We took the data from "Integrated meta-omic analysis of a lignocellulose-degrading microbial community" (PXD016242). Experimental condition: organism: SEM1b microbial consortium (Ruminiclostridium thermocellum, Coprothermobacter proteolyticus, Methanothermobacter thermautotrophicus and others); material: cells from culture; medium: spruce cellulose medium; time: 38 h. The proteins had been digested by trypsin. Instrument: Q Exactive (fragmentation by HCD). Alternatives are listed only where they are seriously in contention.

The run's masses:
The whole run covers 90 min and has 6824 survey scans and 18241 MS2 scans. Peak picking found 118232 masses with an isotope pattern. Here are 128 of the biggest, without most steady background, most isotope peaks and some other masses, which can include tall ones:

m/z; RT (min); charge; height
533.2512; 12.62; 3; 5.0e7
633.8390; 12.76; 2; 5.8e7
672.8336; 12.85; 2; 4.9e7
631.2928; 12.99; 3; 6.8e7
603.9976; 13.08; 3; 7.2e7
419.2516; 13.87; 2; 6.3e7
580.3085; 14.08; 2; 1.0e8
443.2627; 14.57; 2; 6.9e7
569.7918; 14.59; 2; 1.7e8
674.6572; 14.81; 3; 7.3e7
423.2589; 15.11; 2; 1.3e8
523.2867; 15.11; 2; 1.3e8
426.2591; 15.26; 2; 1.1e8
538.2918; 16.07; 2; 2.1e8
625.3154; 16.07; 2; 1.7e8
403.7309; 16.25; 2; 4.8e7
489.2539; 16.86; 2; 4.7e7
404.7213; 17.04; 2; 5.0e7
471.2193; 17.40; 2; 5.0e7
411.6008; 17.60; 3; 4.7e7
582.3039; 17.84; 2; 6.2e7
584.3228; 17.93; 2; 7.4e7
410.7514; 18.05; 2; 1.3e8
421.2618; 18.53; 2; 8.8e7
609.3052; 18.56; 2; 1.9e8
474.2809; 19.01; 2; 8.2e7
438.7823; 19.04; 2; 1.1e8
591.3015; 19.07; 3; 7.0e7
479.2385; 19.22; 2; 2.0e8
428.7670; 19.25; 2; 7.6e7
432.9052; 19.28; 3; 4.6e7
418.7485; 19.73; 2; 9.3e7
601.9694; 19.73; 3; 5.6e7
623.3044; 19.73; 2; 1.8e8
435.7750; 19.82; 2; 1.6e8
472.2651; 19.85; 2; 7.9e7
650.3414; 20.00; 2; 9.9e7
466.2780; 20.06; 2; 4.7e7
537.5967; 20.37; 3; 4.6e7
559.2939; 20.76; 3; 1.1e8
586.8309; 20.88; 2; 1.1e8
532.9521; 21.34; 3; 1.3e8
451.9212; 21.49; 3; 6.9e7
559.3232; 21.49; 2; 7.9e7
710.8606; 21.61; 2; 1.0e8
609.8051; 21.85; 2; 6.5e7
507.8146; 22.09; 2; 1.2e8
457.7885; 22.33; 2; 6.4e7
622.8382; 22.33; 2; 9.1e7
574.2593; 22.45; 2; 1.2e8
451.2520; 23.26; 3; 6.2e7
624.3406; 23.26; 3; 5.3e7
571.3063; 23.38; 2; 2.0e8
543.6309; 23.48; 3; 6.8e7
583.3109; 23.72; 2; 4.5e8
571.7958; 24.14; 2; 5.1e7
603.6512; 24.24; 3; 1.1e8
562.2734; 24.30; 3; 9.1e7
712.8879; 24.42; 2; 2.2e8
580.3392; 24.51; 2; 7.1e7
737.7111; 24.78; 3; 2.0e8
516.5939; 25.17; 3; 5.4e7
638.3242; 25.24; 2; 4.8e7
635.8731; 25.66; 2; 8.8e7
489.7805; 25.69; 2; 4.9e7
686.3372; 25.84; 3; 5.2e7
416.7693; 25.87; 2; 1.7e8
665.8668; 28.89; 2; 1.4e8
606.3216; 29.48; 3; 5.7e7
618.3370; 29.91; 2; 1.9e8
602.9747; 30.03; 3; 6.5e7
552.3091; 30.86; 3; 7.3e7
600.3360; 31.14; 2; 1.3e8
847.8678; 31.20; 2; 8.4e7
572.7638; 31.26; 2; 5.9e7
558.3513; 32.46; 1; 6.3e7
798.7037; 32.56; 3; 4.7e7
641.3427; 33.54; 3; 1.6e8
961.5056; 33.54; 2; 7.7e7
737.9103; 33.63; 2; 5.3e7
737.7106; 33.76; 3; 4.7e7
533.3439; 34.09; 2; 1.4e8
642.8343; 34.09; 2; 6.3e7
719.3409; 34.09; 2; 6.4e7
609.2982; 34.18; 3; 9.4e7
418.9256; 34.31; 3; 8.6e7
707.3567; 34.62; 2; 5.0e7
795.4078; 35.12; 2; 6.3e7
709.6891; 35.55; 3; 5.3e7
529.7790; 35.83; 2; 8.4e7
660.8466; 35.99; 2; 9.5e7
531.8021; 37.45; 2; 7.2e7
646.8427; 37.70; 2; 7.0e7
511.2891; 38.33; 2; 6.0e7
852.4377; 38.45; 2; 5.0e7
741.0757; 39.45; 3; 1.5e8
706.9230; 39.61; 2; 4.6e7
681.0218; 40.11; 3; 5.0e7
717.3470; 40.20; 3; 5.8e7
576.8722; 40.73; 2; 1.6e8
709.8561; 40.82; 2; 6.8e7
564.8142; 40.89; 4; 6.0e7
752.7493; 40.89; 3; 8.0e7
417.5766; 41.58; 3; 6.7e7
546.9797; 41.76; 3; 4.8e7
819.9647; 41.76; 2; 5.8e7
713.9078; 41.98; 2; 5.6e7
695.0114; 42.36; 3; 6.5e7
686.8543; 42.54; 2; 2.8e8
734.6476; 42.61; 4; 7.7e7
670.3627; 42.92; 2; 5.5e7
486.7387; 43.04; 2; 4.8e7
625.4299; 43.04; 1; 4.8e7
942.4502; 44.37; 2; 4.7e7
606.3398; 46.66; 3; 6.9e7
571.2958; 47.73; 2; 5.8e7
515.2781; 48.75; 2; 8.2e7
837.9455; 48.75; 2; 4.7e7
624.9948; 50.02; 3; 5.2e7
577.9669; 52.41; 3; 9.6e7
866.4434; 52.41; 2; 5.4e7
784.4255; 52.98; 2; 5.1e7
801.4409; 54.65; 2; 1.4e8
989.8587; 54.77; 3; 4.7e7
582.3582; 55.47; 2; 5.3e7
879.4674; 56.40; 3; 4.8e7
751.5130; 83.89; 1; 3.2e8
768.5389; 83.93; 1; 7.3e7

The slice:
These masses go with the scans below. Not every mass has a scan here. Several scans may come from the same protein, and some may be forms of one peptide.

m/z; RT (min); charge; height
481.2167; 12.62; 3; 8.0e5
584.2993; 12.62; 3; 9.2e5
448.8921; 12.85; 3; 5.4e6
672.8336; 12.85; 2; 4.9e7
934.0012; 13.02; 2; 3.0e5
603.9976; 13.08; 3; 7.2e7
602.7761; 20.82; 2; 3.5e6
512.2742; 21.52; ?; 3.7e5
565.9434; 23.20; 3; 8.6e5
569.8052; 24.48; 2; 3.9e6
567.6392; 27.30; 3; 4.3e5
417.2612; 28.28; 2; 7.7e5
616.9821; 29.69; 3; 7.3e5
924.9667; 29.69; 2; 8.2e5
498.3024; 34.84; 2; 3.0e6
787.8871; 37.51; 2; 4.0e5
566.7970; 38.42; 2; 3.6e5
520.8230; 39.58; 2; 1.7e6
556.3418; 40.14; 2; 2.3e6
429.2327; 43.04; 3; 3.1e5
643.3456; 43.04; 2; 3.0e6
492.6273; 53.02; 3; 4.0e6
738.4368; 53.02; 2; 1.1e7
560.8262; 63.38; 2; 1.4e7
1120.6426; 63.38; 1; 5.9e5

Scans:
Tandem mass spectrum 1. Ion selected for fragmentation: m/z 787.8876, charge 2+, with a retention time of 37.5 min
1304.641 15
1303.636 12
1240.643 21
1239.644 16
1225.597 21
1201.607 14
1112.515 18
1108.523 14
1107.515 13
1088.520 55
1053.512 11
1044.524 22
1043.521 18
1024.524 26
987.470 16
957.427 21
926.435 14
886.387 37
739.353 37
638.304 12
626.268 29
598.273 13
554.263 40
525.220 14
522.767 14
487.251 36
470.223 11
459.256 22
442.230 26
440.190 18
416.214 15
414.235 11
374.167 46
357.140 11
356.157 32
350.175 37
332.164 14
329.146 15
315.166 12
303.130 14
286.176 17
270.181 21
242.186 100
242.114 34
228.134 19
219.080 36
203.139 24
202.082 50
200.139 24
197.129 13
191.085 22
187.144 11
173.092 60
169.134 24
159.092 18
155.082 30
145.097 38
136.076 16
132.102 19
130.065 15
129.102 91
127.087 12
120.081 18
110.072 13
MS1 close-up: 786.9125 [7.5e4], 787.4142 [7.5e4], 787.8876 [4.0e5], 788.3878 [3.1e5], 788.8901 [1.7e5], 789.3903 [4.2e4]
Candidate peptides:
1. ATSNITSNHWLM(ox)AL	0.99
From: Probable glycine dehydrogenase (decarboxylating) subunit 1 (gcvPA, B5Y9D4, Coprothermobacter proteolyticus)
Fragment matches:
1304.641 15 [?]
1303.636 12 [?]
1240.643 21 [?]
1239.644 16 [?]
1225.597 21 [b11]
1201.607 14 [y10]
1112.515 18 [b10]
1108.523 14 [?]
1107.515 13 [?]
1088.520 55 [y9]
1053.512 11 [?]
1044.524 22 [?]
1043.521 18 [?]
1024.524 26 [y9-64]
987.470 16 [y8]
957.427 21 [?]
926.435 14 [b9]
886.387 37 [?]
739.353 37 [?]
638.304 12 [?]
626.268 29 [?]
598.273 13 [?]
554.263 40 [?]
525.220 14 [SNHW internal]
522.767 14 [?]
487.251 36 [b5]
470.223 11 [b5-17]
459.256 22 [a5]
442.230 26 [?]
440.190 18 [TSNH internal]
416.214 15 [TSNI internal]
414.235 11 [?]
374.167 46 [b4]
357.140 11 [b4-17]
356.157 32 [b4-18]
350.175 37 [y3]
332.164 14 [y3-18]
329.146 15 [?]
315.166 12 [SNI internal]
303.130 14 [TSN internal]
286.176 17 [y3-64]
270.181 21 [?]
242.186 100 [?]
242.114 34 [b3-18]
228.134 19 [?]
219.080 36 [?]
203.139 24 [y2]
202.082 50 [?]
200.139 24 [?]
197.129 13 [?]
191.085 22 [?]
187.144 11 [?]
173.092 60 [b2]
169.134 24 [?]
159.092 18 [Imm-W]
155.082 30 [b2-18]
145.097 38 [a2]
136.076 16 [?]
132.102 19 [y1]
130.065 15 [?]
129.102 91 [?]
127.087 12 [?]
120.081 18 [?]
110.072 13 [Imm-H]

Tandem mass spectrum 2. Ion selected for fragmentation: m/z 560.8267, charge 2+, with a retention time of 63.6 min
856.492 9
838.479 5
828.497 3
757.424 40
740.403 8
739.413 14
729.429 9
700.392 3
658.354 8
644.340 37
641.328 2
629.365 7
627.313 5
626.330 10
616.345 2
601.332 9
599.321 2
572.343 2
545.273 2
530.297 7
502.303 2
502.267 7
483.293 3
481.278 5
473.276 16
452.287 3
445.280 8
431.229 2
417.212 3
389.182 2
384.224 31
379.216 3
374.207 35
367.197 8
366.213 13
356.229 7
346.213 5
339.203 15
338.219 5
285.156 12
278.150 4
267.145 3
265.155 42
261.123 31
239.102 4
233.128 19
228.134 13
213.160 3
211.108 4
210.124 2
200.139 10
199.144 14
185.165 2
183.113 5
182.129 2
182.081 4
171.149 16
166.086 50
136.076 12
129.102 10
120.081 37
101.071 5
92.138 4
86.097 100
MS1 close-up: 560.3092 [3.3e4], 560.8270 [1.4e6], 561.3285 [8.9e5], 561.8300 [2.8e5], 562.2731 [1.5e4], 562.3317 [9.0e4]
Candidate peptides:
1. QVGVPYIVVF	0.99
From: Elongation factor Tu (tuf, A3DJ00, Acetivibrio thermocellus)
Fragment matches:
856.492 9 [b8]
838.479 5 [b8-18]
828.497 3 [a8]
757.424 40 [b7]
740.403 8 [b7-17]
739.413 14 [b7-18]
729.429 9 [a7]
700.392 3 [?]
658.354 8 [?]
644.340 37 [b6]
641.328 2 [?]
629.365 7 [?]
627.313 5 [b6-17]
626.330 10 [b6-18]
616.345 2 [a6]
601.332 9 [?]
599.321 2 [?]
572.343 2 [PYIVV internal]
545.273 2 [?]
530.297 7 [?]
502.303 2 [?]
502.267 7 [?]
483.293 3 [?]
481.278 5 [b5]
473.276 16 [VPYI internal]
452.287 3 [?]
445.280 8 [?]
431.229 2 [?]
417.212 3 [GVPY internal]
389.182 2 [?]
384.224 31 [b4]
379.216 3 [?]
374.207 35 [PYI internal]
367.197 8 [b4-17]
366.213 13 [b4-18]
356.229 7 [a4]
346.213 5 [y3-18]
339.203 15 [?]
338.219 5 [?]
285.156 12 [b3]
278.150 4 [?]
267.145 3 [b3-18]
265.155 42 [y2]
261.123 31 [PY internal]
239.102 4 [?]
233.128 19 [PY-28 internal]
228.134 13 [b2]
213.160 3 [IV internal]
211.108 4 [b2-17]
210.124 2 [b2-18]
200.139 10 [a2]
199.144 14 [VV internal]
185.165 2 [IV-28 internal]
183.113 5 [?]
182.129 2 [?]
182.081 4 [?]
171.149 16 [VV-28 internal]
166.086 50 [y1]
136.076 12 [Imm-Y]
129.102 10 [?]
120.081 37 [Imm-F]
101.071 5 [a1]
92.138 4 [?]
86.097 100 [Imm-L/I]

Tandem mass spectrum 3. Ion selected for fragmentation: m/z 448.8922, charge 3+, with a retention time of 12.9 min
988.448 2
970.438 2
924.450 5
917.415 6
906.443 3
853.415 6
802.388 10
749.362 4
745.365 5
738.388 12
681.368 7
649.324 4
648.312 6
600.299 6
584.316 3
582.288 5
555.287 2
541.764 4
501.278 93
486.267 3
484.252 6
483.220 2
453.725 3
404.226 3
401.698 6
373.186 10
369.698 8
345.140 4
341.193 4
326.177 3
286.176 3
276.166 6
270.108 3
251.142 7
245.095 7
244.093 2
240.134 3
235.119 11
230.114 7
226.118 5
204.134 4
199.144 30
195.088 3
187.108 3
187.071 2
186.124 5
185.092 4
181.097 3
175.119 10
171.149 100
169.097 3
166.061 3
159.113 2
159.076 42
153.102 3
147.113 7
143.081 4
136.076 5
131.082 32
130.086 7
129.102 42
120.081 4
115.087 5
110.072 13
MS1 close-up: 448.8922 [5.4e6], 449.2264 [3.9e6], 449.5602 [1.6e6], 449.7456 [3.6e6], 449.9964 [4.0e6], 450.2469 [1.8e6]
Candidate peptides:
1. VVSAADGPM(ox)PQTR	0.99
From: Elongation factor Tu (tuf, A3DJ00, Acetivibrio thermocellus)
Fragment matches:
988.448 2 [y9]
970.438 2 [y9-18]
924.450 5 [y9-64]
917.415 6 [y8]
906.443 3 [?]
853.415 6 [y8-64]
802.388 10 [y7]
749.362 4 [?]
745.365 5 [y6]
738.388 12 [y7-64]
681.368 7 [y6-64]
649.324 4 [?]
648.312 6 [y5]
600.299 6 [b7]
584.316 3 [y5-64]
582.288 5 [b7-18]
555.287 2 [?]
541.764 4 [?]
501.278 93 [y4]
486.267 3 [?]
484.252 6 [y4-17]
483.220 2 [?]
453.725 3 [?]
404.226 3 [y3]
401.698 6 [y7^2]
373.186 10 [y6^2]
369.698 8 [y7-64^2]
345.140 4 [SAAD internal]
341.193 4 [?]
326.177 3 [?]
286.176 3 [b3]
276.166 6 [y2]
270.108 3 [DGP internal]
251.142 7 [y4^2]
245.095 7 [PM(ox) internal]
244.093 2 [ADG internal]
240.134 3 [?]
235.119 11 [?]
230.114 7 [QT internal]
226.118 5 [PQ internal]
204.134 4 [?]
199.144 30 [b2]
195.088 3 [?]
187.108 3 [VS internal]
187.071 2 [AD internal]
186.124 5 [?]
185.092 4 [?]
181.097 3 [?]
175.119 10 [y1]
171.149 100 [a2]
169.097 3 [VS-18 internal]
166.061 3 [?]
159.113 2 [VS-28 internal]
159.076 42 [SA internal]
153.102 3 [?]
147.113 7 [?]
143.081 4 [AA internal]
136.076 5 [?]
131.082 32 [SA-28 internal]
130.086 7 [?]
129.102 42 [?]
120.081 4 [?]
115.087 5 [AA-28 internal]
110.072 13 [?]

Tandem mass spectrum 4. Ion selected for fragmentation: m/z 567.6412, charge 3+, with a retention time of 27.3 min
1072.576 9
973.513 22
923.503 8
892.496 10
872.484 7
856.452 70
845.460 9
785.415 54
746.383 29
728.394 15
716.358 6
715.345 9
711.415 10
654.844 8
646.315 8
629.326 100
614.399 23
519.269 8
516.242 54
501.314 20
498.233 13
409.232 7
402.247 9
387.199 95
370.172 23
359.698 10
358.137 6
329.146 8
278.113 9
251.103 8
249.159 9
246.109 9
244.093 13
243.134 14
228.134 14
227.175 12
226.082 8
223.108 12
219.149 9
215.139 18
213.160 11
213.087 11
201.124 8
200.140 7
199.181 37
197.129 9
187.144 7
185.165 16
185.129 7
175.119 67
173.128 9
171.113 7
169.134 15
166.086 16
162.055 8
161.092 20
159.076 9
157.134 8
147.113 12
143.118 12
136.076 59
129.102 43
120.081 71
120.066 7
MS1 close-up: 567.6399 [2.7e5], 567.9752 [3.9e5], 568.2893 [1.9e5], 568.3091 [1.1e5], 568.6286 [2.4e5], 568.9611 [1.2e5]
Candidate peptides:
1. IKNENFVAGVLEPDR	0.98
From: Putative Zn-dependent protease (tldD, L7VQ05, Thermoclostridium stercorarium)
Fragment matches:
1072.576 9 [b10]
973.513 22 [b9]
923.503 8 [?]
892.496 10 [?]
872.484 7 [?]
856.452 70 [y8]
845.460 9 [b7]
785.415 54 [y7]
746.383 29 [b6]
728.394 15 [y6]
716.358 6 [?]
715.345 9 [?]
711.415 10 [?]
654.844 8 [?]
646.315 8 [?]
629.326 100 [y5]
614.399 23 [?]
519.269 8 [?]
516.242 54 [y4]
501.314 20 [?]
498.233 13 [y4-18]
409.232 7 [?]
402.247 9 [?]
387.199 95 [y3]
370.172 23 [y3-17]
359.698 10 [?]
358.137 6 [NEN internal]
329.146 8 [?]
278.113 9 [?]
251.103 8 [?]
249.159 9 [?]
246.109 9 [?]
244.093 13 [NE internal]
243.134 14 [LE internal]
228.134 14 [VAG internal]
227.175 12 [?]
226.082 8 [NE-18 internal]
223.108 12 [?]
219.149 9 [?]
215.139 18 [LE-28 internal]
213.160 11 [VL internal]
213.087 11 [PD internal]
201.124 8 [?]
200.140 7 [?]
199.181 37 [?]
197.129 9 [?]
187.144 7 [?]
185.165 16 [VL-28 internal]
185.129 7 [?]
175.119 67 [y1]
173.128 9 [?]
171.113 7 [VA internal]
169.134 15 [?]
166.086 16 [?]
162.055 8 [?]
161.092 20 [?]
159.076 9 [?]
157.134 8 [?]
147.113 12 [?]
143.118 12 [VA-28 internal]
136.076 59 [?]
129.102 43 [?]
120.081 71 [Imm-F]
120.066 7 [?]

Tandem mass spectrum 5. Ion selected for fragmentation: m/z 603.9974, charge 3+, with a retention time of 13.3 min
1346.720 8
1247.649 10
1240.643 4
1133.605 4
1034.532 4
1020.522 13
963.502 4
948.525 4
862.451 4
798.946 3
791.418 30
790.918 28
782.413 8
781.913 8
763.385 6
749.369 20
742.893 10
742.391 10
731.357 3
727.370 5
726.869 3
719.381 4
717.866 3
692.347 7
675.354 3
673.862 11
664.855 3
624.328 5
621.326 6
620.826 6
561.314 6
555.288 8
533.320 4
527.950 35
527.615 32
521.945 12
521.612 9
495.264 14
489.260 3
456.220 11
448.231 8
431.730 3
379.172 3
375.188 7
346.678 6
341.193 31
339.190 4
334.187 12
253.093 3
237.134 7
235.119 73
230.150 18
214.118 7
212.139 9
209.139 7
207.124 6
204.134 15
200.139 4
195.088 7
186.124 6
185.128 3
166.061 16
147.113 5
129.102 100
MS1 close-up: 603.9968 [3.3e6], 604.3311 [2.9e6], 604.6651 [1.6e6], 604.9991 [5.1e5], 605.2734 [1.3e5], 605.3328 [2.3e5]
Candidate peptides:
1. TKPHVNIGTIGHVDHGK	0.99
From: Elongation factor Tu (tuf, A3DJ00, Acetivibrio thermocellus)
Fragment matches:
1346.720 8 [y13]
1247.649 10 [y12]
1240.643 4 [?]
1133.605 4 [y11]
1034.532 4 [?]
1020.522 13 [y10]
963.502 4 [y9]
948.525 4 [b9]
862.451 4 [y8]
798.946 3 [?]
791.418 30 [y15^2 M+1]
790.918 28 [y15^2]
782.413 8 [y15-18^2 M+1]
781.913 8 [y15-18^2]
763.385 6 [?]
749.369 20 [y7]
742.893 10 [y14^2 M+1]
742.391 10 [y14^2]
731.357 3 [y7-18]
727.370 5 [?]
726.869 3 [?]
719.381 4 [?]
717.866 3 [?]
692.347 7 [y6]
675.354 3 [?]
673.862 11 [y13^2]
664.855 3 [y13-18^2]
624.328 5 [y12^2]
621.326 6 [?]
620.826 6 [?]
561.314 6 [PHVNI internal]
555.288 8 [y5]
533.320 4 [?]
527.950 35 [y15^3 M+1]
527.615 32 [y15^3]
521.945 12 [?]
521.612 9 [?]
495.264 14 [y14^3]
489.260 3 [?]
456.220 11 [y4]
448.231 8 [PHVN internal]
431.730 3 [y8^2]
379.172 3 [?]
375.188 7 [y7^2]
346.678 6 [y6^2]
341.193 31 [y3]
339.190 4 [b6^2]
334.187 12 [PHV internal]
253.093 3 [?]
237.134 7 [?]
235.119 73 [?]
230.150 18 [b2]
214.118 7 [?]
212.139 9 [b2-18]
209.139 7 [?]
207.124 6 [?]
204.134 15 [y2]
200.139 4 [?]
195.088 7 [?]
186.124 6 [y2-18]
185.128 3 [?]
166.061 16 [?]
147.113 5 [y1]
129.102 100 [y1-18]

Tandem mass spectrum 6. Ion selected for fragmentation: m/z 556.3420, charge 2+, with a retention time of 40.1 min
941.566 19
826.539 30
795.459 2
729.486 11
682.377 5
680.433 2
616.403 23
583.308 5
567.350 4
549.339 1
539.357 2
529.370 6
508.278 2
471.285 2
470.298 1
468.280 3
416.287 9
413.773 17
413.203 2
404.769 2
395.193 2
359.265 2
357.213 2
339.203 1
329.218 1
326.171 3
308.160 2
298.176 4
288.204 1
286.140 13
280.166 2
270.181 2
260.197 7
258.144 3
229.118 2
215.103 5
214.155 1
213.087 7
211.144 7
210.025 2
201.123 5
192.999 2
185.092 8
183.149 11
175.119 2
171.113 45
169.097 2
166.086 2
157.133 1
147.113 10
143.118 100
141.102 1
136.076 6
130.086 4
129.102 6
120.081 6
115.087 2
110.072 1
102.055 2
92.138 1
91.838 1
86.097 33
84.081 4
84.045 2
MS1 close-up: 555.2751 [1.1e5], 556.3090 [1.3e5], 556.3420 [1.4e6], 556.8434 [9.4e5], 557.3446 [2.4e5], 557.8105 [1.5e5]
Candidate peptides:
1. AVDPLSLGVLK	0.99
From: Probable glycine dehydrogenase (decarboxylating) subunit 1 (gcvPA, B5Y9D4, Coprothermobacter proteolyticus)
Fragment matches:
941.566 19 [y9]
826.539 30 [y8]
795.459 2 [?]
729.486 11 [y7]
682.377 5 [?]
680.433 2 [?]
616.403 23 [y6]
583.308 5 [b6]
567.350 4 [PLSLGV internal]
549.339 1 [?]
539.357 2 [?]
529.370 6 [y5]
508.278 2 [?]
471.285 2 [y9^2]
470.298 1 [?]
468.280 3 [PLSLG internal]
416.287 9 [y4]
413.773 17 [y8^2]
413.203 2 [DPLS internal]
404.769 2 [y8-18^2]
395.193 2 [?]
359.265 2 [y3]
357.213 2 [SLGV internal]
339.203 1 [?]
329.218 1 [?]
326.171 3 [DPL internal]
308.160 2 [?]
298.176 4 [PLS internal]
288.204 1 [?]
286.140 13 [b3]
280.166 2 [PLS-18 internal]
270.181 2 [LGV internal]
260.197 7 [y2]
258.144 3 [a3]
229.118 2 [?]
215.103 5 [VD internal]
214.155 1 [?]
213.087 7 [DP internal]
211.144 7 [PL internal]
210.025 2 [?]
201.123 5 [LS internal]
192.999 2 [?]
185.092 8 [DP-28 internal]
183.149 11 [PL-28 internal]
175.119 2 [?]
171.113 45 [b2]
169.097 2 [?]
166.086 2 [?]
157.133 1 [?]
147.113 10 [y1]
143.118 100 [a2]
141.102 1 [?]
136.076 6 [?]
130.086 4 [y1-17]
129.102 6 [y1-18]
120.081 6 [?]
115.087 2 [?]
110.072 1 [?]
102.055 2 [?]
92.138 1 [?]
91.838 1 [?]
86.097 33 [Imm-L/I]
84.081 4 [Imm-K-17]
84.045 2 [?]

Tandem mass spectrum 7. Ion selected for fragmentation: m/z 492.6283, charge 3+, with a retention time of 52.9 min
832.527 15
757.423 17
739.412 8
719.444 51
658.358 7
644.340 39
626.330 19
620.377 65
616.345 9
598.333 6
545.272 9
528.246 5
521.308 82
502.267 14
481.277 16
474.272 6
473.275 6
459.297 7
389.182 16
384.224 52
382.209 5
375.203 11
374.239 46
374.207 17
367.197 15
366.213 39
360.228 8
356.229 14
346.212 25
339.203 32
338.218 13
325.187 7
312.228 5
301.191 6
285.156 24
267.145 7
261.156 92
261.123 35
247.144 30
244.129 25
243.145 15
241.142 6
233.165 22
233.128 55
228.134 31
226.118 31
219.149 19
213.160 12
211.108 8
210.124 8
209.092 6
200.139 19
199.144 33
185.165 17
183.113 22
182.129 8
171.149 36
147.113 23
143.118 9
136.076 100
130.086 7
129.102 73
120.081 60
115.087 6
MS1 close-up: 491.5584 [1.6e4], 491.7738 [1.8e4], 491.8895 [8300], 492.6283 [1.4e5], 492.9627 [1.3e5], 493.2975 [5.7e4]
Relative to scan 2, this peptide measures about 355.22 Da heavier. Shared peaks include that scan's b2, b3, b4, b5, b6 and b7. Moved by the same mass: scan 2's y1 to 521.308 (y4 here), y2 to 620.377 (y5 here).
Candidate peptides:
1. QVGVPYIVVFLNK	0.99
From: Elongation factor Tu (tuf, A3DJ00, Acetivibrio thermocellus)
Fragment matches:
832.527 15 [y7]
757.423 17 [b7]
739.412 8 [b7-18]
719.444 51 [y6]
658.358 7 [?]
644.340 39 [b6]
626.330 19 [b6-18]
620.377 65 [y5]
616.345 9 [a6]
598.333 6 [?]
545.272 9 [?]
528.246 5 [?]
521.308 82 [y4]
502.267 14 [?]
481.277 16 [b5]
474.272 6 [VFLN internal]
473.275 6 [VPYI internal]
459.297 7 [IVVF internal]
389.182 16 [?]
384.224 52 [b4]
382.209 5 [?]
375.203 11 [FLN internal]
374.239 46 [y3]
374.207 17 [PYI internal]
367.197 15 [b4-17]
366.213 39 [b4-18]
360.228 8 [y6^2]
356.229 14 [y3-18]
346.212 25 [VVF internal]
339.203 32 [?]
338.218 13 [?]
325.187 7 [?]
312.228 5 [IVV internal]
301.191 6 [?]
285.156 24 [b3]
267.145 7 [b3-18]
261.156 92 [y2]
261.123 35 [PY internal]
247.144 30 [VF internal]
244.129 25 [y2-17]
243.145 15 [y2-18]
241.142 6 [?]
233.165 22 [?]
233.128 55 [PY-28 internal]
228.134 31 [b2]
226.118 31 [?]
219.149 19 [VF-28 internal]
213.160 12 [IV internal]
211.108 8 [b2-17]
210.124 8 [b2-18]
209.092 6 [?]
200.139 19 [a2]
199.144 33 [VV internal]
185.165 17 [IV-28 internal]
183.113 22 [?]
182.129 8 [?]
171.149 36 [VV-28 internal]
147.113 23 [y1]
143.118 9 [?]
136.076 100 [Imm-Y]
130.086 7 [y1-17]
129.102 73 [y1-18]
120.081 60 [Imm-F]
115.087 6 [?]

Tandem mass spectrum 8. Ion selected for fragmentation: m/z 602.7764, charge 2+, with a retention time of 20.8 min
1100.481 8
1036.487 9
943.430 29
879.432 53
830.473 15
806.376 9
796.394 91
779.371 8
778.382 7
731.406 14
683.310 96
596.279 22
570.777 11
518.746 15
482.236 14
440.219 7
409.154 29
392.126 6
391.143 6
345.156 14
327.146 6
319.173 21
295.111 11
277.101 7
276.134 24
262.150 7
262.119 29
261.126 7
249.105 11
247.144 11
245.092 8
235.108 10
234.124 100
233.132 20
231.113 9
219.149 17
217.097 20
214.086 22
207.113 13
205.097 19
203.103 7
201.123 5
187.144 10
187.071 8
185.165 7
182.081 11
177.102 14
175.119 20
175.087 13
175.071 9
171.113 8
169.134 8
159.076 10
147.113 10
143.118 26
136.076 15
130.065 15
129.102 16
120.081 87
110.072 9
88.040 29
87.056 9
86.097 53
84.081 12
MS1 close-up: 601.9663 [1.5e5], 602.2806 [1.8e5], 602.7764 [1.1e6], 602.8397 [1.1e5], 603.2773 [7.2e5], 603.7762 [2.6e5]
Candidate peptides:
1. NFM(ox)LSNYGSR	0.99
From: Putative Zn-dependent protease (tldD, L7VQ05, Thermoclostridium stercorarium)
Fragment matches:
1100.481 8 [?]
1036.487 9 [?]
943.430 29 [y8]
879.432 53 [y8-64]
830.473 15 [?]
806.376 9 [?]
796.394 91 [y7]
779.371 8 [y7-17]
778.382 7 [y7-18]
731.406 14 [?]
683.310 96 [y6]
596.279 22 [y5]
570.777 11 [precursor-64^2]
518.746 15 [?]
482.236 14 [y4]
440.219 7 [?]
409.154 29 [b3]
392.126 6 [b3-17]
391.143 6 [b3-18]
345.156 14 [b3-64]
327.146 6 [?]
319.173 21 [y3]
295.111 11 [FM(ox) internal]
277.101 7 [?]
276.134 24 [?]
262.150 7 [y2]
262.119 29 [b2]
261.126 7 [M(ox)L internal]
249.105 11 [?]
247.144 11 [?]
245.092 8 [b2-17]
235.108 10 [?]
234.124 100 [a2]
233.132 20 [M(ox)L-28 internal]
231.113 9 [?]
219.149 17 [?]
217.097 20 [?]
214.086 22 [?]
207.113 13 [?]
205.097 19 [?]
203.103 7 [?]
201.123 5 [LS internal]
187.144 10 [?]
187.071 8 [?]
185.165 7 [?]
182.081 11 [?]
177.102 14 [?]
175.119 20 [y1]
175.087 13 [?]
175.071 9 [?]
171.113 8 [?]
169.134 8 [?]
159.076 10 [?]
147.113 10 [?]
143.118 26 [?]
136.076 15 [Imm-Y]
130.065 15 [?]
129.102 16 [?]
120.081 87 [Imm-F]
110.072 9 [?]
88.040 29 [?]
87.056 9 [a1]
86.097 53 [Imm-L/I]
84.081 12 [?]

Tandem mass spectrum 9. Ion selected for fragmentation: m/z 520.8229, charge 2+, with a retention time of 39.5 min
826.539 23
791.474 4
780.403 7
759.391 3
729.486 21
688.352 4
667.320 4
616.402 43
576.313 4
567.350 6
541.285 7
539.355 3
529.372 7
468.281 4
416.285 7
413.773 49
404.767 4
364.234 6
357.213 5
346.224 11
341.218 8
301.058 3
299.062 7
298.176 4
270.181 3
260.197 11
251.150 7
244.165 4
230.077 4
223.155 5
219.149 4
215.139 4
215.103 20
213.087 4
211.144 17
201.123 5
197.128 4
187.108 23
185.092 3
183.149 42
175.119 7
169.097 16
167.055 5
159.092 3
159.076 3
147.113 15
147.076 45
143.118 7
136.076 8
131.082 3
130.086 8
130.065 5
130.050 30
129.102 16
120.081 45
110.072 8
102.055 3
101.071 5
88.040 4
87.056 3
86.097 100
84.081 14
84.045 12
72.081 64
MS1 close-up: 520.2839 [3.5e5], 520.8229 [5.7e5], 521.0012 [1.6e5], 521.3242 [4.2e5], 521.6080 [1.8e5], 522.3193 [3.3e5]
Against scan 6, this peptide measures about 71.04 Da lighter. Shared peaks include that scan's y1, y2, y4, y5, y6, y7, y8 and y8^2. Shifted by that mass: that scan's b3 to 215.103 (b2 here).
Candidate peptides:
1. VDPLSLGVLK	0.99
From: Probable glycine dehydrogenase (decarboxylating) subunit 1 (gcvPA, B5Y9D4, Coprothermobacter proteolyticus)
Fragment matches:
826.539 23 [y8]
791.474 4 [?]
780.403 7 [?]
759.391 3 [?]
729.486 21 [y7]
688.352 4 [?]
667.320 4 [?]
616.402 43 [y6]
576.313 4 [?]
567.350 6 [PLSLGV internal]
541.285 7 [?]
539.355 3 [?]
529.372 7 [y5]
468.281 4 [PLSLG internal]
416.285 7 [y4]
413.773 49 [y8^2]
404.767 4 [y8-18^2]
364.234 6 [?]
357.213 5 [SLGV internal]
346.224 11 [?]
341.218 8 [?]
301.058 3 [?]
299.062 7 [?]
298.176 4 [PLS internal]
270.181 3 [LGV internal]
260.197 11 [y2]
251.150 7 [?]
244.165 4 [?]
230.077 4 [?]
223.155 5 [?]
219.149 4 [?]
215.139 4 [?]
215.103 20 [b2]
213.087 4 [DP internal]
211.144 17 [PL internal]
201.123 5 [LS internal]
197.128 4 [?]
187.108 23 [a2]
185.092 3 [DP-28 internal]
183.149 42 [PL-28 internal]
175.119 7 [?]
169.097 16 [?]
167.055 5 [?]
159.092 3 [?]
159.076 3 [?]
147.113 15 [y1]
147.076 45 [?]
143.118 7 [?]
136.076 8 [?]
131.082 3 [?]
130.086 8 [y1-17]
130.065 5 [?]
130.050 30 [?]
129.102 16 [y1-18]
120.081 45 [?]
110.072 8 [?]
102.055 3 [?]
101.071 5 [?]
88.040 4 [Imm-D]
87.056 3 [?]
86.097 100 [Imm-L/I]
84.081 14 [Imm-K-17]
84.045 12 [?]
72.081 64 [Imm-V]

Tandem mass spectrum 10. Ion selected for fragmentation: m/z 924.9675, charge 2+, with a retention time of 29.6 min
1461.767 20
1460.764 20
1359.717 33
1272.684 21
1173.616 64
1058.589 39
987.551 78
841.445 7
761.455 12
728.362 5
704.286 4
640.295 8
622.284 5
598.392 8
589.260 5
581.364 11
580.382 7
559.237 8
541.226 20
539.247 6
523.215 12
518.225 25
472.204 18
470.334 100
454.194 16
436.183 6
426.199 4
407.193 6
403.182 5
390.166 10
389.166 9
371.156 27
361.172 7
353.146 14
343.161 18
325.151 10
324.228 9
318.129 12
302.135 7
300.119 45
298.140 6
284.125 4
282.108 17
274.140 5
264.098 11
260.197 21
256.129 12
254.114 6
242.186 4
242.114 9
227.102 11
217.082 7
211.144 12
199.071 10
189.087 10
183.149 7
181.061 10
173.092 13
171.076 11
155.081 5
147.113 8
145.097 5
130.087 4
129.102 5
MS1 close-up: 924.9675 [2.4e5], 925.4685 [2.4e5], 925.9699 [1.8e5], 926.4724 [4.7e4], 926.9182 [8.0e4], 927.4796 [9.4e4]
Candidate peptides:
1. ESTATSVDAPEYQPILK	0.99
From: Elongation factor Tu (tuf, A3DJ00, Acetivibrio thermocellus)
Fragment matches:
1461.767 20 [y13 M+1]
1460.764 20 [y13]
1359.717 33 [y12]
1272.684 21 [y11]
1173.616 64 [y10]
1058.589 39 [y9]
987.551 78 [y8]
841.445 7 [?]
761.455 12 [y6]
728.362 5 [PEYQPI internal]
704.286 4 [?]
640.295 8 [?]
622.284 5 [?]
598.392 8 [y5]
589.260 5 [?]
581.364 11 [y5-17]
580.382 7 [?]
559.237 8 [b6-18]
541.226 20 [?]
539.247 6 [?]
523.215 12 [?]
518.225 25 [PEYQ internal]
472.204 18 [b5-18]
470.334 100 [y4]
454.194 16 [?]
436.183 6 [?]
426.199 4 [?]
407.193 6 [?]
403.182 5 [TSVD internal]
390.166 10 [PEY internal]
389.166 9 [b4]
371.156 27 [b4-18]
361.172 7 [a4]
353.146 14 [?]
343.161 18 [?]
325.151 10 [?]
324.228 9 [PIL internal]
318.129 12 [b3]
302.135 7 [SVD internal]
300.119 45 [b3-18]
298.140 6 [APE internal]
284.125 4 [DAP internal]
282.108 17 [?]
274.140 5 [TAT internal]
264.098 11 [?]
260.197 21 [y2]
256.129 12 [TAT-18 internal]
254.114 6 [?]
242.186 4 [y2-18]
242.114 9 [?]
227.102 11 [PE internal]
217.082 7 [b2]
211.144 12 [PI internal]
199.071 10 [b2-18]
189.087 10 [a2]
183.149 7 [PI-28 internal]
181.061 10 [?]
173.092 13 [TA internal]
171.076 11 [?]
155.081 5 [TA-18 internal]
147.113 8 [y1]
145.097 5 [TA-28 internal]
130.087 4 [y1-17]
129.102 5 [y1-18]

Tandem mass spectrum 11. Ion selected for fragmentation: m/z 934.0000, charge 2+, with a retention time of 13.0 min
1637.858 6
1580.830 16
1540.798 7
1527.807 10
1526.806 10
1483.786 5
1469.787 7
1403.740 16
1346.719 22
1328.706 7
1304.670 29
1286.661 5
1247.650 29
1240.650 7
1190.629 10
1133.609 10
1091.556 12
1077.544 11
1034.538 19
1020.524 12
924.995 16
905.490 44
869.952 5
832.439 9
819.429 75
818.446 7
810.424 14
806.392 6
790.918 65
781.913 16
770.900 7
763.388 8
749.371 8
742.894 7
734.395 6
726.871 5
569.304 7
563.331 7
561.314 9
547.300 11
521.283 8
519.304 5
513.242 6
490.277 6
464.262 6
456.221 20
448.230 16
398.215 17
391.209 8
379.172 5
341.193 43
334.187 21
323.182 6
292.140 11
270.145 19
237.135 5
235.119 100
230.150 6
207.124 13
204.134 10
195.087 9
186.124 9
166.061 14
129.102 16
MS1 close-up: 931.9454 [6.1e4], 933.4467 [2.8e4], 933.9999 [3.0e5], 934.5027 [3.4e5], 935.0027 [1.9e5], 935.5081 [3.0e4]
Against scan 5, the neutral mass is about 57.02 Da heavier. Shared peaks include scan 5's b2, y2, y3 and y4. Shifted by that mass: that scan's y6 to 749.371, y7 to 806.392, y9 to 1020.524, y10 to 1077.544, y11 to 1190.629.
Candidate peptides:
1. TKPHVNIGTIGH(cam)VDHGK	0.55
2. TKPHVNIGTIGHVDH(cam)GK	0.10
3. TKPHVNIGTIGHVD(cam)HGK	0.10
The doubt is over which residue is modified.
From: Elongation factor Tu (tuf, A3DJ00, Acetivibrio thermocellus), if the peptide is right
Fragment matches (first sequence):
1637.858 6 [y15]
1580.830 16 [?]
1540.798 7 [y14]
1527.807 10 [b14 M+1]
1526.806 10 [b14]
1483.786 5 [?]
1469.787 7 [?]
1403.740 16 [y13]
1346.719 22 [?]
1328.706 7 [?]
1304.670 29 [y12]
1286.661 5 [y12-18]
1247.650 29 [?]
1240.650 7 [?]
1190.629 10 [y11]
1133.609 10 [?]
1091.556 12 [?]
1077.544 11 [y10]
1034.538 19 [?]
1020.524 12 [y9]
924.995 16 [precursor-18^2]
905.490 44 [?]
869.952 5 [?]
832.439 9 [b15^2]
819.429 75 [y15^2]
818.446 7 [?]
810.424 14 [y15-18^2]
806.392 6 [y7]
790.918 65 [?]
781.913 16 [?]
770.900 7 [y14^2]
763.388 8 [?]
749.371 8 [y6]
742.894 7 [?]
734.395 6 [?]
726.871 5 [?]
569.304 7 [?]
563.331 7 [b5]
561.314 9 [PHVNI internal]
547.300 11 [?]
521.283 8 [?]
519.304 5 [?]
513.242 6 [?]
490.277 6 [?]
464.262 6 [b4]
456.221 20 [y4]
448.230 16 [PHVN internal]
398.215 17 [?]
391.209 8 [?]
379.172 5 [?]
341.193 43 [y3]
334.187 21 [PHV internal]
323.182 6 [y3-18]
292.140 11 [?]
270.145 19 [?]
237.135 5 [?]
235.119 100 [?]
230.150 6 [b2]
207.124 13 [?]
204.134 10 [y2]
195.087 9 [?]
186.124 9 [y2-18]
166.061 14 [?]
129.102 16 [y1-18]

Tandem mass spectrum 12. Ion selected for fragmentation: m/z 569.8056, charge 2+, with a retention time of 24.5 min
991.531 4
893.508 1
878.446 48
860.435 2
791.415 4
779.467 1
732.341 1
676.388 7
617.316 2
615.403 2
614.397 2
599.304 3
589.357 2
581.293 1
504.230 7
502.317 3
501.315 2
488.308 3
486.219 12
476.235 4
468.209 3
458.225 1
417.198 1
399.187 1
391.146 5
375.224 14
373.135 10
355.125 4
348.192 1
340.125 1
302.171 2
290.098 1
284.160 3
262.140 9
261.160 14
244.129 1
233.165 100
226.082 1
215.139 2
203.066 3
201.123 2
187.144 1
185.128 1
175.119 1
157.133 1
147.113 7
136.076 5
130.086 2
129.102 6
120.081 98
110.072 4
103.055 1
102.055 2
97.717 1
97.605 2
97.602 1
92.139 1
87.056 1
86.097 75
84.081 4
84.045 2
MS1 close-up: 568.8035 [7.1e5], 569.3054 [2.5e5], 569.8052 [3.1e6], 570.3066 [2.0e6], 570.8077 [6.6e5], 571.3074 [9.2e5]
Candidate peptides:
1. FISDSTIIDK	0.99
From: Putative Zn-dependent protease (tldD, L7VQ05, Thermoclostridium stercorarium)
Fragment matches:
991.531 4 [y9]
893.508 1 [?]
878.446 48 [y8]
860.435 2 [y8-18]
791.415 4 [y7]
779.467 1 [?]
732.341 1 [?]
676.388 7 [y6]
617.316 2 [?]
615.403 2 [?]
614.397 2 [?]
599.304 3 [?]
589.357 2 [y5]
581.293 1 [?]
504.230 7 [?]
502.317 3 [?]
501.315 2 [?]
488.308 3 [y4]
486.219 12 [?]
476.235 4 [?]
468.209 3 [?]
458.225 1 [?]
417.198 1 [DSTI internal]
399.187 1 [?]
391.146 5 [SDST internal]
375.224 14 [y3]
373.135 10 [?]
355.125 4 [?]
348.192 1 [b3]
340.125 1 [?]
302.171 2 [STI internal]
290.098 1 [SDS internal]
284.160 3 [STI-18 internal]
262.140 9 [y2]
261.160 14 [b2]
244.129 1 [y2-18]
233.165 100 [a2]
226.082 1 [?]
215.139 2 [TI internal]
203.066 3 [SD internal]
201.123 2 [IS internal]
187.144 1 [TI-28 internal]
185.128 1 [?]
175.119 1 [?]
157.133 1 [?]
147.113 7 [y1]
136.076 5 [?]
130.086 2 [y1-17]
129.102 6 [y1-18]
120.081 98 [Imm-F]
110.072 4 [?]
103.055 1 [?]
102.055 2 [?]
97.717 1 [?]
97.605 2 [?]
97.602 1 [?]
92.139 1 [?]
87.056 1 [?]
86.097 75 [Imm-L/I]
84.081 4 [Imm-K-17]
84.045 2 [?]

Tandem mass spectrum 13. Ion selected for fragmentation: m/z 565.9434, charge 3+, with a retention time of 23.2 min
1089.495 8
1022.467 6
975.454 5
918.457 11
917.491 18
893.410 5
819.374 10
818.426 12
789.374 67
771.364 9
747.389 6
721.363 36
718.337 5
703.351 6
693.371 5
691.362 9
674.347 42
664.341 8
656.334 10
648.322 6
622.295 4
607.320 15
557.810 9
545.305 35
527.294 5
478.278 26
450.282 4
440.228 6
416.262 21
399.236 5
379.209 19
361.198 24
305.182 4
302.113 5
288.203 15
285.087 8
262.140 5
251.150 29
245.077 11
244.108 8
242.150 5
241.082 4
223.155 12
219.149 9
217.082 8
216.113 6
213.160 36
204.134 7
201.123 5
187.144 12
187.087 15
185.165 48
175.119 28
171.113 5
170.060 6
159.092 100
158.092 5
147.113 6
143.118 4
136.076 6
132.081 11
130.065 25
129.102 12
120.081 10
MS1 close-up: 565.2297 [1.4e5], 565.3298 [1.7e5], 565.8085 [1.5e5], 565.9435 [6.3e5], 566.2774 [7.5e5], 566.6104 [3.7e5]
Candidate peptides:
1. HLQVEGGWDEEQLR	0.99
From: Probable glycine dehydrogenase (decarboxylating) subunit 1 (gcvPA, B5Y9D4, Coprothermobacter proteolyticus)
Fragment matches:
1089.495 8 [y9]
1022.467 6 [b9]
975.454 5 [y7]
918.457 11 [?]
917.491 18 [?]
893.410 5 [?]
819.374 10 [?]
818.426 12 [?]
789.374 67 [y6]
771.364 9 [y6-18]
747.389 6 [?]
721.363 36 [b7]
718.337 5 [?]
703.351 6 [b7-18]
693.371 5 [a7]
691.362 9 [?]
674.347 42 [y5]
664.341 8 [b6]
656.334 10 [y5-18]
648.322 6 [?]
622.295 4 [?]
607.320 15 [b5]
557.810 9 [?]
545.305 35 [y4]
527.294 5 [y4-18]
478.278 26 [b4]
450.282 4 [a4]
440.228 6 [?]
416.262 21 [y3]
399.236 5 [y3-17]
379.209 19 [b3]
361.198 24 [b3-18]
305.182 4 [?]
302.113 5 [WD internal]
288.203 15 [y2]
285.087 8 [?]
262.140 5 [?]
251.150 29 [b2]
245.077 11 [DE internal]
244.108 8 [GW internal]
242.150 5 [LQ internal]
241.082 4 [?]
223.155 12 [a2]
219.149 9 [?]
217.082 8 [DE-28 internal]
216.113 6 [GW-28 internal]
213.160 36 [?]
204.134 7 [?]
201.123 5 [?]
187.144 12 [?]
187.087 15 [?]
185.165 48 [?]
175.119 28 [y1]
171.113 5 [?]
170.060 6 [?]
159.092 100 [Imm-W]
158.092 5 [y1-17]
147.113 6 [?]
143.118 4 [?]
136.076 6 [?]
132.081 11 [?]
130.065 25 [?]
129.102 12 [?]
120.081 10 [?]

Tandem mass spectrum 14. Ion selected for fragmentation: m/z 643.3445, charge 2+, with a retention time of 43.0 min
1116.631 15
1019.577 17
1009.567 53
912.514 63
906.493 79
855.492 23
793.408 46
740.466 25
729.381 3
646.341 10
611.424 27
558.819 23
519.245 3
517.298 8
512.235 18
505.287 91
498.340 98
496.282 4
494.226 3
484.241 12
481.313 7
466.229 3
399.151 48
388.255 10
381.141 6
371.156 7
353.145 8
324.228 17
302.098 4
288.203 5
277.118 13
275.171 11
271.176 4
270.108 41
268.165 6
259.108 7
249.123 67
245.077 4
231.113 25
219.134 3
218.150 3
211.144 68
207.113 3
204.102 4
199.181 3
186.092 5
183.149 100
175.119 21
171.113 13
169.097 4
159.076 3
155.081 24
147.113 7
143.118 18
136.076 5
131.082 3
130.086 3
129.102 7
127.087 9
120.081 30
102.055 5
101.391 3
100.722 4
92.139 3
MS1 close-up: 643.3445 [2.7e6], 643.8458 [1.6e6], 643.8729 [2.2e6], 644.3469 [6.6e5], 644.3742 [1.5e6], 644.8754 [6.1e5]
Candidate peptides:
1. EFPGDEIPIIR	0.99
From: Elongation factor Tu (tuf, A3DJ00, Acetivibrio thermocellus)
Fragment matches:
1116.631 15 [?]
1019.577 17 [?]
1009.567 53 [y9]
912.514 63 [y8]
906.493 79 [?]
855.492 23 [y7]
793.408 46 [?]
740.466 25 [y6]
729.381 3 [?]
646.341 10 [?]
611.424 27 [y5]
558.819 23 [?]
519.245 3 [?]
517.298 8 [?]
512.235 18 [PGDEI internal]
505.287 91 [y9^2]
498.340 98 [y4]
496.282 4 [y9-18^2]
494.226 3 [?]
484.241 12 [?]
481.313 7 [y4-17]
466.229 3 [?]
399.151 48 [PGDE internal]
388.255 10 [?]
381.141 6 [?]
371.156 7 [?]
353.145 8 [?]
324.228 17 [IPI internal]
302.098 4 [GDE internal]
288.203 5 [y2]
277.118 13 [b2]
275.171 11 [?]
271.176 4 [y2-17]
270.108 41 [PGD internal]
268.165 6 [?]
259.108 7 [b2-18]
249.123 67 [a2]
245.077 4 [DE internal]
231.113 25 [?]
219.134 3 [?]
218.150 3 [?]
211.144 68 [IP internal]
207.113 3 [?]
204.102 4 [?]
199.181 3 [?]
186.092 5 [?]
183.149 100 [IP-28 internal]
175.119 21 [y1]
171.113 13 [?]
169.097 4 [?]
159.076 3 [?]
155.081 24 [PG internal]
147.113 7 [?]
143.118 18 [?]
136.076 5 [?]
131.082 3 [?]
130.086 3 [?]
129.102 7 [?]
127.087 9 [PG-28 internal]
120.081 30 [Imm-F]
102.055 5 [a1]
101.391 3 [?]
100.722 4 [?]
92.139 3 [?]

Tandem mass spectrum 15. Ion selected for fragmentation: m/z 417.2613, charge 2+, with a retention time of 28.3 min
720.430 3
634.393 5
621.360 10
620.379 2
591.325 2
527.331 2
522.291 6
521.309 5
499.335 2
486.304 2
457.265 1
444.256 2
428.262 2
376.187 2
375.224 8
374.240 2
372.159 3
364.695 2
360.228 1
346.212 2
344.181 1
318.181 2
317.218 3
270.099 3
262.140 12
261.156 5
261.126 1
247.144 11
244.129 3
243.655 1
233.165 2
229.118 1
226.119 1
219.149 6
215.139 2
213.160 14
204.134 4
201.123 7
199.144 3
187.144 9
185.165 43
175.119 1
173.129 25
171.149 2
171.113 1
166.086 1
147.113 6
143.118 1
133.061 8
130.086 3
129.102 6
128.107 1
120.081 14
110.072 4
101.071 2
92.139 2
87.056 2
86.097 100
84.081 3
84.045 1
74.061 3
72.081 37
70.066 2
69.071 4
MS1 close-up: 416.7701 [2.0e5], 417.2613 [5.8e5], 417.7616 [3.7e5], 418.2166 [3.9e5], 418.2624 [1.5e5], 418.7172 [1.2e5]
Candidate peptides:
1. IVVFLN(deam)K	0.98
From: Elongation factor Tu (tuf, A3DJ00, Acetivibrio thermocellus)
Fragment matches:
720.430 3 [y6]
634.393 5 [?]
621.360 10 [y5]
620.379 2 [?]
591.325 2 [?]
527.331 2 [?]
522.291 6 [y4]
521.309 5 [?]
499.335 2 [?]
486.304 2 [?]
457.265 1 [?]
444.256 2 [?]
428.262 2 [?]
376.187 2 [FLN(deam) internal]
375.224 8 [y3]
374.240 2 [?]
372.159 3 [?]
364.695 2 [?]
360.228 1 [VFL internal]
346.212 2 [VVF internal]
344.181 1 [?]
318.181 2 [?]
317.218 3 [?]
270.099 3 [?]
262.140 12 [y2]
261.156 5 [?]
261.126 1 [?]
247.144 11 [VF internal]
244.129 3 [y2-18]
243.655 1 [?]
233.165 2 [?]
229.118 1 [LN(deam) internal]
226.119 1 [?]
219.149 6 [VF-28 internal]
215.139 2 [?]
213.160 14 [b2]
204.134 4 [?]
201.123 7 [LN(deam)-28 internal]
199.144 3 [VV internal]
187.144 9 [?]
185.165 43 [a2]
175.119 1 [?]
173.129 25 [?]
171.149 2 [VV-28 internal]
171.113 1 [?]
166.086 1 [?]
147.113 6 [y1]
143.118 1 [?]
133.061 8 [?]
130.086 3 [y1-17]
129.102 6 [y1-18]
128.107 1 [?]
120.081 14 [Imm-F]
110.072 4 [?]
101.071 2 [?]
92.139 2 [?]
87.056 2 [?]
86.097 100 [Imm-L/I]
84.081 3 [Imm-K-17]
84.045 1 [?]
74.061 3 [?]
72.081 37 [Imm-V]
70.066 2 [?]
69.071 4 [?]

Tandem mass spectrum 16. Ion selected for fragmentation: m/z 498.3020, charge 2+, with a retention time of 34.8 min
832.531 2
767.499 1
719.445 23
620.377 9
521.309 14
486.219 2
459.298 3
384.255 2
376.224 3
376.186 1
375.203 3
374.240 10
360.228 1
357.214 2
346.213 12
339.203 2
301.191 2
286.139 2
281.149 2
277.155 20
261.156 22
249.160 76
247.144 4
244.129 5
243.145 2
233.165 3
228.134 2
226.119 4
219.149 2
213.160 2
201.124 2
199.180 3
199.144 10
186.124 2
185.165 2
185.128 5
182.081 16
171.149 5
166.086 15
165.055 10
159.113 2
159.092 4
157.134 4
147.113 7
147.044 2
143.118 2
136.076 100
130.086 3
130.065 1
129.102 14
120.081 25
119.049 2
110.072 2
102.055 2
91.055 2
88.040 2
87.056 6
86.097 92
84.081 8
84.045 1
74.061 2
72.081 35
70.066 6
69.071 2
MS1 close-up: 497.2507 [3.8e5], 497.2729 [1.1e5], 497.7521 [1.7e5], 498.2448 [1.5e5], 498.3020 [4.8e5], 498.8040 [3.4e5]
Compared with scan 7, the neutral mass is about 480.27 Da lighter. Recurring here: scan 7's y1, y2, y3, y4, y5, y6, y6^2 and y7. Shifted by that mass: scan 7's b7 to 277.155 (b2 here).
Candidate peptides:
1. YIVVFLNK	0.99
From: Elongation factor Tu (tuf, A3DJ00, Acetivibrio thermocellus)
Fragment matches:
832.531 2 [y7]
767.499 1 [?]
719.445 23 [y6]
620.377 9 [y5]
521.309 14 [y4]
486.219 2 [?]
459.298 3 [IVVF internal]
384.255 2 [?]
376.224 3 [b3]
376.186 1 [?]
375.203 3 [FLN internal]
374.240 10 [y3]
360.228 1 [y6^2]
357.214 2 [y3-17]
346.213 12 [VVF internal]
339.203 2 [?]
301.191 2 [?]
286.139 2 [?]
281.149 2 [?]
277.155 20 [b2]
261.156 22 [y2]
249.160 76 [a2]
247.144 4 [VF internal]
244.129 5 [y2-17]
243.145 2 [y2-18]
233.165 3 [?]
228.134 2 [LN internal]
226.119 4 [?]
219.149 2 [VF-28 internal]
213.160 2 [IV internal]
201.124 2 [?]
199.180 3 [?]
199.144 10 [VV internal]
186.124 2 [?]
185.165 2 [IV-28 internal]
185.128 5 [?]
182.081 16 [?]
171.149 5 [VV-28 internal]
166.086 15 [?]
165.055 10 [?]
159.113 2 [?]
159.092 4 [?]
157.134 4 [?]
147.113 7 [y1]
147.044 2 [?]
143.118 2 [?]
136.076 100 [Imm-Y]
130.086 3 [y1-17]
130.065 1 [?]
129.102 14 [y1-18]
120.081 25 [Imm-F]
119.049 2 [?]
110.072 2 [?]
102.055 2 [?]
91.055 2 [?]
88.040 2 [?]
87.056 6 [Imm-N]
86.097 92 [Imm-L/I]
84.081 8 [Imm-K-17]
84.045 1 [?]
74.061 2 [?]
72.081 35 [Imm-V]
70.066 6 [?]
69.071 2 [?]

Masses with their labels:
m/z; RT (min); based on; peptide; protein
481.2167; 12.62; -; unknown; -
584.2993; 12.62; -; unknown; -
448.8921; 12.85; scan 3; VVSAADGPM(ox)PQTR; tuf
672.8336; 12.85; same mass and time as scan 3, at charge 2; VVSAADGPM(ox)PQTR; tuf
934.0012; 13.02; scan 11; TKPHVNIGTIGH(cam)VDHGK (uncertain); tuf, if the peptide is right
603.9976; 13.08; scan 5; TKPHVNIGTIGHVDHGK; tuf
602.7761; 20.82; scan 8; NFM(ox)LSNYGSR; tldD
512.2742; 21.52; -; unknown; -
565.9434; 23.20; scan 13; HLQVEGGWDEEQLR; gcvPA
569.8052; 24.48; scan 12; FISDSTIIDK; tldD
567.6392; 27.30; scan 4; IKNENFVAGVLEPDR; tldD
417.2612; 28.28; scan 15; IVVFLN(deam)K; tuf
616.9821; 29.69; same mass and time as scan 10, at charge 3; ESTATSVDAPEYQPILK; tuf
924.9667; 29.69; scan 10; ESTATSVDAPEYQPILK; tuf
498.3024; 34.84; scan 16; YIVVFLNK; tuf
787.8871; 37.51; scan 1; ATSNITSNHWLM(ox)AL; gcvPA
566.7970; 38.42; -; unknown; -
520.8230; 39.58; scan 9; VDPLSLGVLK; gcvPA
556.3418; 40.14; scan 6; AVDPLSLGVLK; gcvPA
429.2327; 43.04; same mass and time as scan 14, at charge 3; EFPGDEIPIIR; tuf
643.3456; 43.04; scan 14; EFPGDEIPIIR; tuf
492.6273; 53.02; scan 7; QVGVPYIVVFLNK; tuf
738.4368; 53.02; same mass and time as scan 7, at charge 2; QVGVPYIVVFLNK; tuf
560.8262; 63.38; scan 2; QVGVPYIVVF; tuf
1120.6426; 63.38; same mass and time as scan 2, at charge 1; QVGVPYIVVF; tuf

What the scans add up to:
- Scans 1, 6, 9 and 13: 4 peptides of Probable glycine dehydrogenase (decarboxylating) subunit 1 (gcvPA, B5Y9D4, Coprothermobacter proteolyticus). These scans cover residues 39-52, 236-246 and 320-333 of its 435 residues.
- Scans 2, 3, 5, 7, 10, 14, 15 and 16: 8 peptides of Elongation factor Tu (tuf, A3DJ00, Acetivibrio thermocellus). These scans cover residues 9-25, 105-117, 125-137, 162-172 and 180-196 of its 400 residues. Scan 11 may belong here too.
- Scans 4, 8 and 12: 3 peptides of Putative Zn-dependent protease (tldD, L7VQ05, Thermoclostridium stercorarium). These scans cover residues 102-116, 247-256 and 310-319 of its 432 residues.